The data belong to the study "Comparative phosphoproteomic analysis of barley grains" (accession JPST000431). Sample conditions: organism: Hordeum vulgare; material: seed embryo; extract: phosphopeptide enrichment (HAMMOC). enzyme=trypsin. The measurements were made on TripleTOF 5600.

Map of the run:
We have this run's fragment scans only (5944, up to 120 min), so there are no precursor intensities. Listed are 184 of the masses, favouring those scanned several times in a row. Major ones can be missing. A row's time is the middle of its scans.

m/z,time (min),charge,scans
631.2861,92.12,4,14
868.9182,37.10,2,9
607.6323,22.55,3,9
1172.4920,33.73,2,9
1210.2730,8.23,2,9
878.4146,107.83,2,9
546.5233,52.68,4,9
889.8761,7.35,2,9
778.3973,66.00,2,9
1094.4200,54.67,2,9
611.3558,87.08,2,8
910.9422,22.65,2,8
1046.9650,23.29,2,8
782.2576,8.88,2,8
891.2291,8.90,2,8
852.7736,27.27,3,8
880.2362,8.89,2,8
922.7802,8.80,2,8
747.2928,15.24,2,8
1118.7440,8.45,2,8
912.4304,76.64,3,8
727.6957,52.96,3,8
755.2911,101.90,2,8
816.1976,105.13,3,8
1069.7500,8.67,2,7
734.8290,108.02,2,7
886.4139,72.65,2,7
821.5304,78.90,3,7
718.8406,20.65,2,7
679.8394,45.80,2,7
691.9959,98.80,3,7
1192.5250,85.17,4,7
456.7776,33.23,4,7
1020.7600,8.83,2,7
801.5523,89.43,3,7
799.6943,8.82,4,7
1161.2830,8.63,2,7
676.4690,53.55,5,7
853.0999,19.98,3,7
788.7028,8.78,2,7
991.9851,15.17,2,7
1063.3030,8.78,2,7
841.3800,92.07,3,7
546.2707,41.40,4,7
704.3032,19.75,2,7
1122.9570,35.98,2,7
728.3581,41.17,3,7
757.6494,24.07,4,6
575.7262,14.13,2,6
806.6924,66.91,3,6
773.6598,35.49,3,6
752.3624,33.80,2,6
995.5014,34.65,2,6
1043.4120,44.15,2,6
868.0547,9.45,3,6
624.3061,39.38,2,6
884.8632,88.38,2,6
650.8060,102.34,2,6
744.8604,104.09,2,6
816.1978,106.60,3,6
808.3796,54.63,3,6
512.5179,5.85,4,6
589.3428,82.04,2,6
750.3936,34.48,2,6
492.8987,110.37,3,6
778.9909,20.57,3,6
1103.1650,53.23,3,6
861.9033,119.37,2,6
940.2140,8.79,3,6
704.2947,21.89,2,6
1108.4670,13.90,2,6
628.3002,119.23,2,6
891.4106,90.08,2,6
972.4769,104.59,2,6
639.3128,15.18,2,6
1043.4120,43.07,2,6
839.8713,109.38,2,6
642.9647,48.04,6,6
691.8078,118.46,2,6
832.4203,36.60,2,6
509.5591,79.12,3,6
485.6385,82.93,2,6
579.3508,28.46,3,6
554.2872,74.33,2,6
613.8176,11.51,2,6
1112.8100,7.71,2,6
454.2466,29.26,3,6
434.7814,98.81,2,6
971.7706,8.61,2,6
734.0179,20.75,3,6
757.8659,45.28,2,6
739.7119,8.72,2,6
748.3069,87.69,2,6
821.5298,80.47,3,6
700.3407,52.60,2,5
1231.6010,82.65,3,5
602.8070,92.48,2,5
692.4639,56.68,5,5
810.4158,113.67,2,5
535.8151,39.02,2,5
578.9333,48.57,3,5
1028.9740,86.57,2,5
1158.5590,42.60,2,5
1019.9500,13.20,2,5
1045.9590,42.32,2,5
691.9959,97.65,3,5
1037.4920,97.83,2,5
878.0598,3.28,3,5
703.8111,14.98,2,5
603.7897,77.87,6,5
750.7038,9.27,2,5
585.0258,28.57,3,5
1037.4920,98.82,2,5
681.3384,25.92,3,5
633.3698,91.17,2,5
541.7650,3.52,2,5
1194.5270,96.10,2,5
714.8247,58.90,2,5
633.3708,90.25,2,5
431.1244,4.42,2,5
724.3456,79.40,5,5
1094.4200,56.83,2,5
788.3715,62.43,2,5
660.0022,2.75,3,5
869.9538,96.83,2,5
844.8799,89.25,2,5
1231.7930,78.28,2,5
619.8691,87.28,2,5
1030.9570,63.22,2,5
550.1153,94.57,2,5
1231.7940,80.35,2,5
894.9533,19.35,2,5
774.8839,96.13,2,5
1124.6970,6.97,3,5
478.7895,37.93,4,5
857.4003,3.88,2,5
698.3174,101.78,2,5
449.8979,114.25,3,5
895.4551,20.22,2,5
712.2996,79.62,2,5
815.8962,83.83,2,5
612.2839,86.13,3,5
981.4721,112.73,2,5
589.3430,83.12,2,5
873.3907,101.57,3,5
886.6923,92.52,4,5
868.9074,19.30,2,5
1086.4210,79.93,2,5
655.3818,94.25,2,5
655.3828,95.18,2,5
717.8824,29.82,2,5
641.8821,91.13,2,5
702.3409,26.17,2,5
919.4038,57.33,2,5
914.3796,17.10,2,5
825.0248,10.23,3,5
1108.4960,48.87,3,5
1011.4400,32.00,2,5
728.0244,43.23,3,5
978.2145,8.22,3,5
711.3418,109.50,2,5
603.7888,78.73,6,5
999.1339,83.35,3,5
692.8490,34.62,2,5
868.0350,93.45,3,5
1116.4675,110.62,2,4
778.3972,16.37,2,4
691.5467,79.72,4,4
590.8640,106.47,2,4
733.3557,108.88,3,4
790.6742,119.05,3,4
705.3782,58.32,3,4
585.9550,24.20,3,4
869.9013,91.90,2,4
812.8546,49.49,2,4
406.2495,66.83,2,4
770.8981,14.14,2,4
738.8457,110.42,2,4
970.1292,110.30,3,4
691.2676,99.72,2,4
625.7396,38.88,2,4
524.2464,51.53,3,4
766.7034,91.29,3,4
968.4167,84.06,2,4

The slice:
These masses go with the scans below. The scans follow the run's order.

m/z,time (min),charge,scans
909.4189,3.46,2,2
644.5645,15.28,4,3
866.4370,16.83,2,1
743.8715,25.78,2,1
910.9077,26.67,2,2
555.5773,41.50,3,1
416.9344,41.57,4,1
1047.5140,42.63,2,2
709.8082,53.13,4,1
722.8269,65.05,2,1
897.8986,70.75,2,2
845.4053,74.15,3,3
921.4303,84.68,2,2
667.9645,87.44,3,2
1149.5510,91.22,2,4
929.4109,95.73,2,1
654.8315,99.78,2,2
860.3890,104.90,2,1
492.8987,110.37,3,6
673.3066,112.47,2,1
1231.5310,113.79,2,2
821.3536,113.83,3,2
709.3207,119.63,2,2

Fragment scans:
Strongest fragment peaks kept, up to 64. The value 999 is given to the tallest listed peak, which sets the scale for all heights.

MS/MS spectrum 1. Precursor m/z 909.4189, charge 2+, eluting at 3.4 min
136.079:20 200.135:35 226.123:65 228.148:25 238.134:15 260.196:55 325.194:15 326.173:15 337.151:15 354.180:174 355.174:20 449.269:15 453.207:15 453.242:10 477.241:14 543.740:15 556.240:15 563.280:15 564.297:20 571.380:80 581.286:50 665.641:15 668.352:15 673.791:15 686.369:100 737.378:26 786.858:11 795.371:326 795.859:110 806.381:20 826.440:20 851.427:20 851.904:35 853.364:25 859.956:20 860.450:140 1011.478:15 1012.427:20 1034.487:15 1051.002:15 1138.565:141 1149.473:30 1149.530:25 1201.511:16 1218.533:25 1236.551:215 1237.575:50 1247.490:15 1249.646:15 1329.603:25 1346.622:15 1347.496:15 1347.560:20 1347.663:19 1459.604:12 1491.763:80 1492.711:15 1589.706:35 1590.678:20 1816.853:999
Hits: no reliable match

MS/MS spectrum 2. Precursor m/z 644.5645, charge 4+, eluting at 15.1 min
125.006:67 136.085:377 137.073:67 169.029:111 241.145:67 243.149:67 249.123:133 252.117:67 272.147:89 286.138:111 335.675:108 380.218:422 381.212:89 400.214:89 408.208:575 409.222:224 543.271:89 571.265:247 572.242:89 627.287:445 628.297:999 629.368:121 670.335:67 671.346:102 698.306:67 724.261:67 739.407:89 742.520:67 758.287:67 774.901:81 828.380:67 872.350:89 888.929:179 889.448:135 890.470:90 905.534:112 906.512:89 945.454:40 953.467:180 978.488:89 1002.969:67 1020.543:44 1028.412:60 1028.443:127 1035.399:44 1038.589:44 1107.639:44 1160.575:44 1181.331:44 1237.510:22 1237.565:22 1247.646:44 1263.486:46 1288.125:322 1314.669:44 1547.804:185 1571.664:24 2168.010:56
Hits:
* RNHYVEGGDAGNREDYINQLVR (prob. 90%)
Explained peaks:
- 408.208: b3
- 380.218: a3
- 571.265: b4
- 1547.804: y13
- 953.467: y17²⁺
- 888.929: y16²⁺
- 1028.443: b9
- 629.368: y5
- 905.534: y7
- 286.138: b4²⁺
- 335.675: b5²⁺
- 543.271: a4
- 670.335: b5
- 1002.969: y18²⁺
- 2168.010: y19
- 1020.543: y8

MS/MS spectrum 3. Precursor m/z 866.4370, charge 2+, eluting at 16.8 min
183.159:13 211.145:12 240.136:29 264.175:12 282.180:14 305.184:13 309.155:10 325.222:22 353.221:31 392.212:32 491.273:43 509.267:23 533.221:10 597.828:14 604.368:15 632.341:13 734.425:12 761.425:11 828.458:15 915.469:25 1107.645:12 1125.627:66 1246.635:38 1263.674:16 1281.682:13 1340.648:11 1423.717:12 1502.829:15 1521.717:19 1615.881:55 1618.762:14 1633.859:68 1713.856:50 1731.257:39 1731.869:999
Hits:
* LPAASS[Phospho]PLSSHLVSSAK (prob. 98%)
Explained peaks:
- 1731.869: precursor
- 1125.627: y11
- 491.273: y5
- 392.212: y4
- 353.221: b4
- 509.267: b6-H3PO4
- 325.222: a4
- 1521.717: y15
- 828.458: y8
- 604.368: y6
- 597.828: y12-H3PO4²⁺
- 282.180: b3
- 1618.762: y16
- 1281.682: y13-H3PO4
- 305.184: y3
- 211.145: b2
- 264.175: b3-H2O
- 1340.648: b13

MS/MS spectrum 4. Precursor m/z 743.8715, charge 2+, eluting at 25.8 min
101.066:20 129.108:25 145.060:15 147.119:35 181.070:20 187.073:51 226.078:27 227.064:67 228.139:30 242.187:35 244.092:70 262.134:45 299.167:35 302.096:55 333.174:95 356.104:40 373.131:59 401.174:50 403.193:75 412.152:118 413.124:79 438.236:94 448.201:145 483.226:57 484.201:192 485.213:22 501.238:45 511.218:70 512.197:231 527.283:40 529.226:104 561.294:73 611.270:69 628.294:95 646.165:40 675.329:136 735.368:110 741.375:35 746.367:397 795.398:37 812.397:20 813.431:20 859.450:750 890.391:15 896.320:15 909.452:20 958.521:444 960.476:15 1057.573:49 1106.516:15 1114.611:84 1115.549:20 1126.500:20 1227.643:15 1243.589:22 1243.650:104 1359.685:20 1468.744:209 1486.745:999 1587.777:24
Hits:
* QDEGVVIANLDADK (prob. 99%)
Explained peaks:
- 859.450: y8
- 958.521: y9
- 746.367: y7
- 512.197: b5-NH3
- 448.201: y4
- 675.329: y6
- 412.152: b4-H2O
- 735.368: precursor-NH3²⁺
- 529.226: b5
- 1243.650: y12
- 333.174: y3
- 628.294: b6
- 1114.611: y11
- 413.124: b4-NH3
- 561.294: y5
- 244.092: b2
- 511.218: b5-H2O
- 611.270: b6-NH3
- 227.064: b2-NH3
- 373.131: b3
- 302.096: int(DEG)
- 1057.573: y10
- 356.104: b3-NH3
- 795.398: b8-NH3
- 741.375: b7
- 226.078: b2-H2O

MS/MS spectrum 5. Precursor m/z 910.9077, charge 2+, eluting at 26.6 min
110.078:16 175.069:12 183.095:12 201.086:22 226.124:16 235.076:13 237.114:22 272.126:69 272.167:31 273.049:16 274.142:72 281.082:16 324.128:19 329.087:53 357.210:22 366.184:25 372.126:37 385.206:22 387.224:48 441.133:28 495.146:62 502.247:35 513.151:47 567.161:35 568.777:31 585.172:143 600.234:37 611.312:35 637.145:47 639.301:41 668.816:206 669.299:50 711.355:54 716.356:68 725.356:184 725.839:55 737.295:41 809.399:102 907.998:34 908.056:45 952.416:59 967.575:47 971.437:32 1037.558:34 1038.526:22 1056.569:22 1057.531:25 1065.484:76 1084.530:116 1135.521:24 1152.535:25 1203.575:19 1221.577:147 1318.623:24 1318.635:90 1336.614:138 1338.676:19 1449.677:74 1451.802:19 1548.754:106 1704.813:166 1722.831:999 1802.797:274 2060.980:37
Hits:
* EAALGEDRELHDIVS[Phospho]S (prob. 98%)
Explained peaks:
- 668.816: b12²⁺
- 725.356: b13²⁺
- 1221.577: b11
- 1336.614: b12
- 1084.530: b10
- 1548.754: b14
- 809.399: b15-H3PO4²⁺
- 1449.677: b13
- 274.142: y3-H3PO4
- 272.126: b3
- 716.356: b13-H2O²⁺
- 387.224: y4-H3PO4
- 639.301: y6-H3PO4
- 737.295: y6
- 600.234: y5
- 502.247: y5-H3PO4
- 1037.558: y9-H3PO4
- 971.437: b9
- 1135.521: y9
- 1318.623: b12-H2O
- 201.086: b2
- 385.206: b4
- 1203.575: b11-H2O
- 273.049: y2
- 175.069: y2-H3PO4

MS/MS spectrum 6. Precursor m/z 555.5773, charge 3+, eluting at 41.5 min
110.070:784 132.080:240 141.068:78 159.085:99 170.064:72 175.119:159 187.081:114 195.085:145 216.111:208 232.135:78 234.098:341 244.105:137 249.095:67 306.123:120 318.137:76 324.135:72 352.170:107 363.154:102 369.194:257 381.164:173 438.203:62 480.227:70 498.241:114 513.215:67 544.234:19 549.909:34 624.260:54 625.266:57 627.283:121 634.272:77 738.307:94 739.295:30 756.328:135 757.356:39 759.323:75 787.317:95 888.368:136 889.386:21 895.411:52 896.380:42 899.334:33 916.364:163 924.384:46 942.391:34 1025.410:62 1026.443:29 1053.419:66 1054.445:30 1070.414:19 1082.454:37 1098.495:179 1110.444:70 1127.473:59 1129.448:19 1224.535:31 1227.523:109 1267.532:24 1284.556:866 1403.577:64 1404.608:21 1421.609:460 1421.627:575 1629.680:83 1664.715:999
Hits:
* GWHGEGEREEEHGR (prob. 99%)
Explained peaks:
- 1664.715: precursor
- 1284.556: y11
- 110.070: Imm-H
- 1421.609: y12
- 369.194: y3
- 216.111: a2
- 1098.495: y9
- 381.164: b3
- 175.119: y1
- 244.105: b2
- 756.328: y6
- 627.283: y5
- 498.241: y4
- 1227.523: y10
- 352.170: y3-NH3
- 363.154: b3-H2O
- 738.307: y6-H2O
- 634.272: y11-NH3²⁺
- 480.227: y4-H2O
- 1403.577: y12-H2O
- 624.260: b6
- 895.411: y7-NH3
- 549.909: precursor-NH3³⁺
- 739.295: y6-NH3
- 1267.532: y11-NH3
- 1404.608: y12-NH3
- 544.234: int(EREE)

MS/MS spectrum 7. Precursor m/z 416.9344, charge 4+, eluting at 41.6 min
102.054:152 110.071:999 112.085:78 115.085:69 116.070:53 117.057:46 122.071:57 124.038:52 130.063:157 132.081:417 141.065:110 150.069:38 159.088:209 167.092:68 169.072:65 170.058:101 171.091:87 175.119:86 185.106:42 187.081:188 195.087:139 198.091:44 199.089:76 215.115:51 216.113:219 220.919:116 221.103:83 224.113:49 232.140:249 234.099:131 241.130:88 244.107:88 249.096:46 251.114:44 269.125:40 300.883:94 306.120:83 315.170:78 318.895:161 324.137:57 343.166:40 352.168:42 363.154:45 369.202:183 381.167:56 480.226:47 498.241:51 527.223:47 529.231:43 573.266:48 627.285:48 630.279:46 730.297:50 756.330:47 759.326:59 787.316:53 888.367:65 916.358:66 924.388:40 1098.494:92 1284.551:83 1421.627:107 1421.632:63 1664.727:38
Same neutral mass as scan 6, at another charge and at about the same time. Shared peaks include that scan's y1, y3, y4, y5, y6, y9, y11 and y12.
Hits:
* GWHGEGEREEEHGR (prob. 99%)
Explained peaks:
- 110.071: Imm-H
- 232.140: y2
- 216.113: a2
- 369.202: y3
- 102.054: Imm-E
- 1421.627: y12
- 1098.494: y9
- 244.107: b2
- 175.119: y1
- 1284.551: y11
- 381.167: b3
- 215.115: y2-NH3
- 498.241: y4
- 627.285: y5
- 480.226: y4-H2O
- 756.330: y6
- 363.154: b3-H2O
- 185.106: y3²⁺
- 352.168: y3-NH3
- 1664.727: precursor

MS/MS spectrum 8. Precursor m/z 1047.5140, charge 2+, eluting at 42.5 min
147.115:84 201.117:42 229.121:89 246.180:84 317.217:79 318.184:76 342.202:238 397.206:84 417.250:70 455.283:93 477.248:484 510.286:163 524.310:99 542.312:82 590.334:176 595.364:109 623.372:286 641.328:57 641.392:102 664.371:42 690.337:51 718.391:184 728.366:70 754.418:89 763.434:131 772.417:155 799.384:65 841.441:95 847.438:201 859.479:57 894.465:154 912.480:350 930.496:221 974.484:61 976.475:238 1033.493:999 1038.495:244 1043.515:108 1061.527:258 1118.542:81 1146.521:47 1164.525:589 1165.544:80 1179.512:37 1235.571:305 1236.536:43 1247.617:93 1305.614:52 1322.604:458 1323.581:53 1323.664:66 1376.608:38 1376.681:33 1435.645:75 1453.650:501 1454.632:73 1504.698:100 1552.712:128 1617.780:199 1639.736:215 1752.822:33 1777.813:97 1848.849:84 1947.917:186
Hits:
* DLILSVMSAMGEEQIC[Carbamidomethyl]AVK (prob. 99%)
Explained peaks:
- 1033.493: y9
- 1164.525: y10
- 1453.650: y13
- 477.248: y4
- 1322.604: y12
- 912.480: b9-H2O
- 1235.571: y11
- 623.372: b6-H2O
- 1061.527: b10
- 1038.495: precursor-H2O²⁺
- 342.202: b3
- 976.475: y8
- 930.496: b9
- 1639.736: y15
- 847.438: y7
- 1617.780: b15
- 1947.917: b18
- 718.391: y6
- 590.334: y5
- 772.417: b7
- 1552.712: y14
- 1043.515: b10-H2O
- 641.392: b6
- 1504.698: b14
- 524.310: b5-H2O
- 1777.813: b16
- 841.441: b8-H2O
- 1247.617: b12
- 455.283: b4
- 229.121: b2
- 754.418: b7-H2O
- 147.115: y1
- 246.180: y2
- 1848.849: b17
- 542.312: b5
- 1118.542: b11
- 317.217: y3
- 1435.645: y13-H2O
- 1146.521: y10-H2O
- 1752.822: y16

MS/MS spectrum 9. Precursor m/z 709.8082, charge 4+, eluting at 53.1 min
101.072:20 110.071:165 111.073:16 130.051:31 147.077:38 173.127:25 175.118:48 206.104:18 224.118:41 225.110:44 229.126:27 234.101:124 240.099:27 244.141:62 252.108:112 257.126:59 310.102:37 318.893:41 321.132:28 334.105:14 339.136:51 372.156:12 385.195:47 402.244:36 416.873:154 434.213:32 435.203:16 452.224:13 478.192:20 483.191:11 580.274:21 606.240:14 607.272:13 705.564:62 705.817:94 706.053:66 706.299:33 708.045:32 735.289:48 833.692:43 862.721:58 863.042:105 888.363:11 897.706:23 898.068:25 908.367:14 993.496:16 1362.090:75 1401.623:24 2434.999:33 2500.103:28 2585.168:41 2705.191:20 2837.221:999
Hits: not identified

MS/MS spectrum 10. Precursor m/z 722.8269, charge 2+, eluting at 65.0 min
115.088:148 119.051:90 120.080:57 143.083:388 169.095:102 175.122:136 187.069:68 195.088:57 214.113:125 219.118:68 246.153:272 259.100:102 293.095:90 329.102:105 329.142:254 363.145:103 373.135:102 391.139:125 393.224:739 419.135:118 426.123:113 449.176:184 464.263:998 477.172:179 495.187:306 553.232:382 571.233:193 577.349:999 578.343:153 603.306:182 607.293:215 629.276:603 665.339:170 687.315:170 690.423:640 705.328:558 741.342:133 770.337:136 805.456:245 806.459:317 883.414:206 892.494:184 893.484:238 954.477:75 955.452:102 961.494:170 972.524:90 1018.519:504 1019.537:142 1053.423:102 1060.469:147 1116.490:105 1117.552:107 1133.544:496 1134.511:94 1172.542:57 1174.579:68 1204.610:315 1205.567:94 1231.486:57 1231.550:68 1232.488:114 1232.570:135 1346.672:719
Hits:
* AAADGS[Phospho]SDILAFAR (prob. 98%)
Explained peaks:
- 577.349: y5
- 464.263: y4
- 393.224: y3
- 690.423: y6
- 1018.519: y10-H3PO4
- 1133.544: y11-H3PO4
- 143.083: b2
- 1204.610: y12-H3PO4
- 246.153: y2
- 329.142: b4
- 805.456: y7
- 883.414: b10-H3PO4
- 892.494: y8
- 687.315: y13²⁺
- 961.494: y9-H3PO4
- 115.088: a2
- 175.122: y1
- 770.337: b9-H3PO4
- 1116.490: y10
- 1231.550: y11
- 120.080: Imm-F
- 1172.542: b13-H3PO4

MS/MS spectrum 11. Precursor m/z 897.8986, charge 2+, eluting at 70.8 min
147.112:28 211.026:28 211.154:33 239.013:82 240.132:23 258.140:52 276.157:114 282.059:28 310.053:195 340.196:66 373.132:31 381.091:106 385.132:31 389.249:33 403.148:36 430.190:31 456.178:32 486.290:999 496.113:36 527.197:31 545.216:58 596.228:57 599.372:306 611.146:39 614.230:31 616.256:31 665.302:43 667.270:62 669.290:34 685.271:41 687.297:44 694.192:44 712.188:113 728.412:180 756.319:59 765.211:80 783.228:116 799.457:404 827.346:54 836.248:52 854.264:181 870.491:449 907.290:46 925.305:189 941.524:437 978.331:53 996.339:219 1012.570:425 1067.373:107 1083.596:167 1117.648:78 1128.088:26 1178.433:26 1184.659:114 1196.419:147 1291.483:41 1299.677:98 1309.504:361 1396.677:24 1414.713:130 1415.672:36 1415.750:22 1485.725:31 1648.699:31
Hits:
* IEDEES[Phospho]AAAAEAAKPGR (prob. 90%)
Explained peaks:
- 870.491: y9
- 941.524: y10
- 1012.570: y11
- 799.457: y8
- 599.372: y6
- 996.339: b9
- 925.305: b8
- 728.412: y7
- 1196.419: b11
- 1067.373: b10
- 756.319: b7-H3PO4
- 827.346: b8-H3PO4
- 978.331: b9-H2O
- 907.290: b8-H2O
- 685.271: b6-H3PO4
- 616.256: b5
- 1178.433: b11-H2O

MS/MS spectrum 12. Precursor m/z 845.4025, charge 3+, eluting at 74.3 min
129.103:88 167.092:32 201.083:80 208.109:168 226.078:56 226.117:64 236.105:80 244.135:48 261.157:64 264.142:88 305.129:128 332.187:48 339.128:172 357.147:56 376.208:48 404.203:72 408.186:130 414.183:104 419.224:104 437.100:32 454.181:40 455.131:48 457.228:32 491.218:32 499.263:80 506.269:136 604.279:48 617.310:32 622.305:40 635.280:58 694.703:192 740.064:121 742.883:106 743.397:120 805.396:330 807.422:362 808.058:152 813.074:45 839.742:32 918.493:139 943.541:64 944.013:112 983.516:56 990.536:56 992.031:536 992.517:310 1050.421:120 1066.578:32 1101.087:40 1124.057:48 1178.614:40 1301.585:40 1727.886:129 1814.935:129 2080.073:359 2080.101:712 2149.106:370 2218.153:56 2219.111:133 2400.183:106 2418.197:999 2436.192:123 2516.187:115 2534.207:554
Hits:
* [Acetyl]-ASSS[Phospho]PPASSRPPGPFALGLESSANK (prob. 85%)
* [Acetyl]-ASS[Phospho]SPPASSRPPGPFALGLESSANK (prob. 10%)
These differ only in where the modification sits.
Explained peaks, taking the likeliest candidate:
- 992.031: y20²⁺
- 2149.106: y22-H3PO4
- 2080.073: y21
- 805.396: y8
- 918.493: y9
- 1727.886: y17
- 1814.935: y18
- 1050.421: b10
- 742.883: y15²⁺
- 419.224: y4
- 129.103: y1-H2O
- 201.083: b2
- 499.263: int(PASSR)
- 261.157: y2
- 357.147: b4-H3PO4
- 983.516: y20-NH3²⁺
- 332.187: y3
- 1124.057: y22²⁺
- 839.742: precursor-NH3³⁺
- 437.100: b4-H2O

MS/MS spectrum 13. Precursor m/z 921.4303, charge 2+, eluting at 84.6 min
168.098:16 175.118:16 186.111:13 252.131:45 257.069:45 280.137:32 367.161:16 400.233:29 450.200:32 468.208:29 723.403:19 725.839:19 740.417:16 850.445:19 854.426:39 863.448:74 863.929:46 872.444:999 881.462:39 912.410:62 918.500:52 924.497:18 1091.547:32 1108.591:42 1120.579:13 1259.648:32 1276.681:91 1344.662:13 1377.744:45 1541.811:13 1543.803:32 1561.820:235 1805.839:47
Hits:
* [Acetyl]-AS[Phospho]PSTPAPSPSPSRPQR (prob. 95%)
Explained peaks:
- 872.444: precursor-H3PO4²⁺
- 1561.820: y15
- 1276.681: y12
- 1377.744: y13
- 1108.591: y10
- 1091.547: y10-NH3
- 1259.648: y12-NH3
- 1543.803: y15-H2O
- 400.233: y3
- 468.208: b5-H3PO4
- 723.403: y6-NH3
- 924.497: y8
- 175.118: y1
- 367.161: b4-H3PO4
- 740.417: y6
- 1344.662: b14-H3PO4

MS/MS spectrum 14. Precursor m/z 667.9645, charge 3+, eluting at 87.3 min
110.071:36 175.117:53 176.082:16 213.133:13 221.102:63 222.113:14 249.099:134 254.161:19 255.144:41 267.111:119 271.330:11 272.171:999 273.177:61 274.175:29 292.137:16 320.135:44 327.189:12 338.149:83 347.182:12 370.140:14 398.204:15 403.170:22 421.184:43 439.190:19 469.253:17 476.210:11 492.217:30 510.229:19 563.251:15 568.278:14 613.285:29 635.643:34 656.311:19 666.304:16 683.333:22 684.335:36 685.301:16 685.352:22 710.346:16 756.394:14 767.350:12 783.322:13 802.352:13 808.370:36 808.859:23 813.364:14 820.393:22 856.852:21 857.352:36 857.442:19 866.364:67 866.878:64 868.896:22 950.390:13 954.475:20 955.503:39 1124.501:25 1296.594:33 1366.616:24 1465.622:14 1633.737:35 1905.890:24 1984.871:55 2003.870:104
Hits:
* EHATAASY[Phospho]HPTAGAAVDPR (prob. 75%)
* EHATAAS[Phospho]YHPTAGAAVDPR (prob. 20%)
These differ only in where the modification sits.
Explained peaks, taking the likeliest candidate:
- 272.171: y2
- 249.099: b2-H2O
- 267.111: b2
- 338.149: b3
- 175.117: y1
- 320.135: b3-H2O
- 421.184: b4-H2O
- 255.144: y2-NH3
- 857.352: b17-H2O²⁺ isotope
- 110.071: Imm-H
- 492.217: b5-H2O
- 685.352: y7
- 856.852: b17-H2O²⁺
- 954.475: y10
- 439.190: b4
- 254.161: y2-H2O
- 857.442: y9
- 510.229: b5
- 563.251: b6-H2O
- 756.394: y8

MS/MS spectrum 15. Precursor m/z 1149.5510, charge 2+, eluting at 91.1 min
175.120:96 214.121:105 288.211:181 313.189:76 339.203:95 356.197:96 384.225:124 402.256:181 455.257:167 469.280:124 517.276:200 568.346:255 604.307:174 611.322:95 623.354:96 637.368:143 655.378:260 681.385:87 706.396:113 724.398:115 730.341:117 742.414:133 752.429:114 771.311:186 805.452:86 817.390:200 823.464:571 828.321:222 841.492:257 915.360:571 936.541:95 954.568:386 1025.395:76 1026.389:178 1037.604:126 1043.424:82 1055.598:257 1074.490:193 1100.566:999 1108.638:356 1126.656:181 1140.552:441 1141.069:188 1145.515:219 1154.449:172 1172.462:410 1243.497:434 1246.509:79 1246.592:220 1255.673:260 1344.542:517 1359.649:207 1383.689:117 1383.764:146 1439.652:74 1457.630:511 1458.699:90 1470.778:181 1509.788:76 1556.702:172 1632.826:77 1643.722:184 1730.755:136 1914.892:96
Hits:
* AAAVAALSSVLTAEQSGS[Phospho]SDNLR (prob. 85%)
* AAAVAALSSVLTAEQSGSS[Phospho]DNLR (prob. 10%)
These differ only in where the modification sits.
Explained peaks, taking the likeliest candidate:
- 1100.566: precursor-H3PO4²⁺
- 823.464: b10-H2O
- 915.360: y8
- 1344.542: y12
- 1457.630: y13
- 1140.552: precursor-H2O²⁺
- 1243.497: y11
- 1172.462: y10
- 954.568: b11
- 1108.638: b13-H2O
- 655.378: b8
- 1255.673: b14
- 841.492: b10
- 1055.598: b12
- 568.346: b7
- 828.321: y7
- 1145.515: y11-H3PO4
- 1359.649: y13-H3PO4
- 817.390: y8-H3PO4
- 517.276: y4
- 1074.490: y10-H3PO4
- 771.311: y6
- 1643.722: y15
- 1126.656: b13
- 1470.778: b16
- 1026.389: y9-NH3
- 604.307: y5
- 1154.449: y10-H2O
- 1556.702: y14
- 455.257: b6
- 1383.764: b15
- 637.368: b8-H2O
- 1730.755: y16
- 742.414: b9
- 1037.604: b12-H2O
- 384.225: b5
- 730.341: y7-H3PO4
- 724.398: b9-H2O
- 214.121: b3
- 175.120: y1
- 1914.892: y18
- 936.541: b11-H2O
- 1458.699: y14-H3PO4
- 1043.424: y9
- 313.189: b4
- 1025.395: y9-H2O
- 1509.788: b17-H2O

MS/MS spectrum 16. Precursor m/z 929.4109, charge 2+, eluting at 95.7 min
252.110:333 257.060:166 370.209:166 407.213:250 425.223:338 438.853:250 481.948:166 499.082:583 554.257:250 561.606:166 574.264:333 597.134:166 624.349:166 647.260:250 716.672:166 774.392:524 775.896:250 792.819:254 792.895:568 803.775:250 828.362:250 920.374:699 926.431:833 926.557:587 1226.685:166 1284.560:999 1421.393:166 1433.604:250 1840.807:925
Hits:
* SGESGRPYHFGEESYR (prob. 60%)
Explained peaks:
- 1284.560: y10
- 425.223: y3
- 574.264: b6
- 554.257: y4
- 1433.604: b13

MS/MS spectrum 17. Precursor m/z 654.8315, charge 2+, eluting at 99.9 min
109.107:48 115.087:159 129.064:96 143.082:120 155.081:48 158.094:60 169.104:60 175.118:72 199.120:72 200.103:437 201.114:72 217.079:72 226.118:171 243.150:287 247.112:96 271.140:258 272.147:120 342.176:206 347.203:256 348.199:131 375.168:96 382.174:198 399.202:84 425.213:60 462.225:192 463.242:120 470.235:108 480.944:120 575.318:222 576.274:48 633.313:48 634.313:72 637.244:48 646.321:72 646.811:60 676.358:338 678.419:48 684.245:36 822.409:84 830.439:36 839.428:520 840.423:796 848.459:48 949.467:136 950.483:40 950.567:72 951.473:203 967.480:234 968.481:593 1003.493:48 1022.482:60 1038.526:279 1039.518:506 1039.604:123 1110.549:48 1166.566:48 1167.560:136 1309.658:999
Hits:
* AAGAAQYTIDTAR (prob. 99%)
Explained peaks:
- 839.428: y7
- 200.103: b3
- 676.358: y6
- 1038.526: y9
- 271.140: b4
- 347.203: y3
- 967.480: y8
- 575.318: y5
- 342.176: b5
- 462.225: y4
- 115.087: a2
- 949.467: y8-H2O
- 143.082: b2
- 470.235: b6
- 822.409: y7-NH3
- 175.118: y1
- 646.321: precursor-NH3²⁺
- 158.094: y1-NH3
- 1166.566: y11

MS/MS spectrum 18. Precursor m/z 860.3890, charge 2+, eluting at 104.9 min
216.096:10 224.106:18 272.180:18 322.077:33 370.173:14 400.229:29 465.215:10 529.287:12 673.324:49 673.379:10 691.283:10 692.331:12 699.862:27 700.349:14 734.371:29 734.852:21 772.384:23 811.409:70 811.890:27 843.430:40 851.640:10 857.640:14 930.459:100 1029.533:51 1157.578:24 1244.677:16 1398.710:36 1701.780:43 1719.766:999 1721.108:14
Hits:
* PGS[Phospho]PGSQVSAVGSEGAPR (prob. 99%)
Explained peaks:
- 1719.766: precursor
- 930.459: y10
- 811.409: precursor-H3PO4²⁺
- 1029.533: y11
- 673.324: y7
- 843.430: y9
- 1398.710: y15
- 322.077: b3
- 734.371: y16-H3PO4²⁺
- 400.229: y4
- 699.862: y15²⁺
- 1157.578: y12
- 772.384: y8
- 224.106: b3-H3PO4
- 370.173: int(PGSQ)
- 692.331: b8-H3PO4
- 465.215: b6-H3PO4

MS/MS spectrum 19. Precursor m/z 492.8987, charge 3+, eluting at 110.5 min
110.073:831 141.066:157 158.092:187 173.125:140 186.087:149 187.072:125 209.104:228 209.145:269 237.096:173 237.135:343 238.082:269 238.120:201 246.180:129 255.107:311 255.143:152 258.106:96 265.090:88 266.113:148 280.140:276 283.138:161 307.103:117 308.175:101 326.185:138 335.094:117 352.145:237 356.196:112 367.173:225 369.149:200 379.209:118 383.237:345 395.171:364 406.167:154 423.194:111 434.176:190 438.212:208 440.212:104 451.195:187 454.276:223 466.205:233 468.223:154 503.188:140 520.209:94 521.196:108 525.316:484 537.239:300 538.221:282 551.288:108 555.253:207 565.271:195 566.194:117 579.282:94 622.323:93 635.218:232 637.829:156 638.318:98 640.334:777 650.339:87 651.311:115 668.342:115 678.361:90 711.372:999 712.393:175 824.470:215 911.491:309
Hits:
* NAS[Phospho]NVSLADAAHVK (prob. 99%)
Explained peaks:
- 711.372: y7
- 110.073: Imm-H
- 640.334: y6
- 525.316: y5
- 383.237: y3
- 237.135: int(HV)
- 255.107: b3-H3PO4
- 911.491: y9
- 280.140: int(AAH)
- 635.218: b6-H2O
- 209.104: int(AH)
- 454.276: y4
- 824.470: y8
- 555.253: b6-H3PO4
- 369.149: b4-H3PO4
- 158.092: a2
- 468.223: b5-H3PO4
- 186.087: b2
- 246.180: y2
- 187.072: int(AD)
- 379.209: int(AAHV)
- 566.194: b5
- 668.342: b7-H3PO4
- 356.196: y7²⁺
- 258.106: int(ADA)
- 622.323: y6-H2O

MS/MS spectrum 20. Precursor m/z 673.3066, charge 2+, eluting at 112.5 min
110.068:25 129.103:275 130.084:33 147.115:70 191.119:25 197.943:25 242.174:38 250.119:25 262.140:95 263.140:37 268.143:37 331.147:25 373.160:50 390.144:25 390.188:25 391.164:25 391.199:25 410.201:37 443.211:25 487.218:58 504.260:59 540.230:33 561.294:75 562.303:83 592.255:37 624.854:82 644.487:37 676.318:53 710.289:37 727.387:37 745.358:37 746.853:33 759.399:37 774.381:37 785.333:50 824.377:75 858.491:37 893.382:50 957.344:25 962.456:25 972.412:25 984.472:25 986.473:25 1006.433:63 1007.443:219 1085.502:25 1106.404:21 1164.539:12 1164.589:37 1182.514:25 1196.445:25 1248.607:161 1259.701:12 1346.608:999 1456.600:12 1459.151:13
Hits:
* LKNS[Phospho]FDGLEDK (prob. 90%)
Explained peaks:
- 129.103: y1-H2O
- 262.140: y2
- 561.294: y5
- 147.115: y1
- 1006.433: y9-H3PO4
- 504.260: y4
- 676.318: y6
- 785.333: b6
- 130.084: y1-NH3

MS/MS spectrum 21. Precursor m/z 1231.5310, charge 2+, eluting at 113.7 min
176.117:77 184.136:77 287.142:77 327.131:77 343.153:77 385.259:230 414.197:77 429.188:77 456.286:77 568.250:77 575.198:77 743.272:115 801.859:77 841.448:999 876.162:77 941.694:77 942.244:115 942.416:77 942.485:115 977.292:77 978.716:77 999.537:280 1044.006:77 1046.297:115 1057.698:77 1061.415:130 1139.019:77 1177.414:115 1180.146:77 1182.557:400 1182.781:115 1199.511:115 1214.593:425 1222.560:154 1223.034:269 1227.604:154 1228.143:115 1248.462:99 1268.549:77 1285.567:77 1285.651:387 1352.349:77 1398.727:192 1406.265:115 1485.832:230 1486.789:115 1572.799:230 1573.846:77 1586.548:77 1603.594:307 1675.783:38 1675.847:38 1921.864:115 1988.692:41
Hits:
* NAS[Phospho]TSSDM[Oxidation]SSLASQGTPSNSAPLR (prob. 30%)
* NASTS[Phospho]SDM[Oxidation]SSLASQGTPSNSAPLR (prob. 30%)
* NAST[Phospho]SSDM[Oxidation]SSLASQGTPSNSAPLR (prob. 15%)
* NASTSS[Phospho]DM[Oxidation]SSLASQGTPSNSAPLR (prob. 15%)
These differ only in where the modification sits.
Explained peaks, taking the likeliest candidate:
- 841.448: y8
- 1214.593: y12
- 1182.557: precursor-H3PO4²⁺
- 1285.651: y13
- 1603.594: b16-H2O
- 999.537: y10
- 1223.034: precursor-NH3²⁺
- 385.259: y3
- 1572.799: y16
- 1398.727: y14
- 942.485: y9
- 1046.297: b10-H2O
- 1177.414: b11
- 1921.864: y19
- 1248.462: b12
- 456.286: y4
- 977.292: b9

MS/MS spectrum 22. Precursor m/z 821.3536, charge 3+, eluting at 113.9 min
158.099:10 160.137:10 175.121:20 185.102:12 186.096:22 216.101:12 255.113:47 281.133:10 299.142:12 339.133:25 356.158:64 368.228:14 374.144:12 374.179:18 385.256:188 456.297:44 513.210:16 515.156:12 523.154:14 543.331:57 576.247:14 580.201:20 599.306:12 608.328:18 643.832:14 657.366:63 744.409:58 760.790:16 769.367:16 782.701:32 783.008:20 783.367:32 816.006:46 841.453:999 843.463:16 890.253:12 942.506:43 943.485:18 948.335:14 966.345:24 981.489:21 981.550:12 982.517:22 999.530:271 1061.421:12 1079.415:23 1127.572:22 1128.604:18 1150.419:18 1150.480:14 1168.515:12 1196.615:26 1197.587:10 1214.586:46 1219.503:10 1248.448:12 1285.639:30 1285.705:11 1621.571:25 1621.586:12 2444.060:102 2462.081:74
Hits:
* NAS[Phospho]TSSDM[Oxidation]SSLASQGTPSNSAPLR (prob. 70%)
* NASTS[Phospho]SDM[Oxidation]SSLASQGTPSNSAPLR (prob. 10%)
* NAST[Phospho]SSDM[Oxidation]SSLASQGTPSNSAPLR (prob. 10%)
* NASTSS[Phospho]DM[Oxidation]SSLASQGTPSNSAPLR (prob. 5%)
These differ only in where the modification sits.
Explained peaks, taking the likeliest candidate:
- 841.453: y8
- 999.530: y10
- 385.256: y3
- 356.158: b4-H3PO4
- 657.366: y6
- 744.409: y7
- 543.331: y5
- 255.113: b3-H3PO4
- 456.297: y4
- 942.506: y9
- 1285.639: y13
- 1196.615: y12-H2O
- 966.345: b10-H3PO4
- 1079.415: b11-H3PO4
- 1127.572: y11
- 175.121: y1
- 523.154: b5-H2O
- 368.228: y3-NH3
- 1150.480: b12-H3PO4
- 599.306: y12-NH3²⁺
- 890.253: b8
- 1248.448: b12
- 1621.586: b16
- 1197.587: y12-NH3

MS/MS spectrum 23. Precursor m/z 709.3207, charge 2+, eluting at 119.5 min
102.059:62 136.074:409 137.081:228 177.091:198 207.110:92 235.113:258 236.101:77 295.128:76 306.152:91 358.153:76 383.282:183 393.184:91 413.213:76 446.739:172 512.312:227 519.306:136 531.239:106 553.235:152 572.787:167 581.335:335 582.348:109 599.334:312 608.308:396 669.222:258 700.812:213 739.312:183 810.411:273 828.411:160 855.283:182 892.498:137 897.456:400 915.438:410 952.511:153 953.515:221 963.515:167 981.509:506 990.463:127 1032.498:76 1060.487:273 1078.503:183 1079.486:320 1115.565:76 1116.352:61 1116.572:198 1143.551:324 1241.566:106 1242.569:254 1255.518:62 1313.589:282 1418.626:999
Hits:
* RLLES[Phospho]PSGSAYAS (prob. 70%)
* RLLESPS[Phospho]GSAYAS (prob. 10%)
* RLLESPSGS[Phospho]AYAS (prob. 5%)
These differ only in where the modification sits.
Explained peaks, taking the likeliest candidate:
- 136.074: Imm-Y
- 581.335: b5-H3PO4
- 1060.487: b10-H2O
- 512.312: b4
- 700.812: precursor-NH3²⁺
- 177.091: y2
- 1078.503: b10
- 383.282: b3
- 739.312: y8
- 531.239: b10-NH3²⁺
- 1241.566: b11
- 393.184: y4-H2O

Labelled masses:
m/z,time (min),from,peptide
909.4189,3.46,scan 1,not assigned
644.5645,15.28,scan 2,RNHYVEGGDAGNREDYINQLVR
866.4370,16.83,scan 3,LPAASS[Phospho]PLSSHLVSSAK
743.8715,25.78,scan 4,QDEGVVIANLDADK
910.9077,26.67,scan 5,EAALGEDRELHDIVS[Phospho]S
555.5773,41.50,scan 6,GWHGEGEREEEHGR
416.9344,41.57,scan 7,GWHGEGEREEEHGR
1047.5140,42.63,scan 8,DLILSVMSAMGEEQIC[Carbamidomethyl]AVK
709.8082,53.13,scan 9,not assigned
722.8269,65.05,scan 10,AAADGS[Phospho]SDILAFAR
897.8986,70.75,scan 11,IEDEES[Phospho]AAAAEAAKPGR
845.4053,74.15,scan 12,[Acetyl]-ASSS[Phospho]PPASSRPPGPFALGLESSANK (site uncertain)
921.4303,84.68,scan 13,[Acetyl]-AS[Phospho]PSTPAPSPSPSRPQR
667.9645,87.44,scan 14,EHATAASY[Phospho]HPTAGAAVDPR (site uncertain)
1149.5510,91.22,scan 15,AAAVAALSSVLTAEQSGS[Phospho]SDNLR (site uncertain)
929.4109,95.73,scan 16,SGESGRPYHFGEESYR (uncertain)
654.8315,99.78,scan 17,AAGAAQYTIDTAR
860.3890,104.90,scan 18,PGS[Phospho]PGSQVSAVGSEGAPR
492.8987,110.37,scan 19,NAS[Phospho]NVSLADAAHVK
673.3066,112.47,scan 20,LKNS[Phospho]FDGLEDK
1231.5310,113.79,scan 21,NAS[Phospho]TSSDM[Oxidation]SSLASQGTPSNSAPLR (site uncertain)
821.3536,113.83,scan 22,NAS[Phospho]TSSDM[Oxidation]SSLASQGTPSNSAPLR (site uncertain)
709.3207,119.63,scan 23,RLLES[Phospho]PSGSAYAS (site uncertain)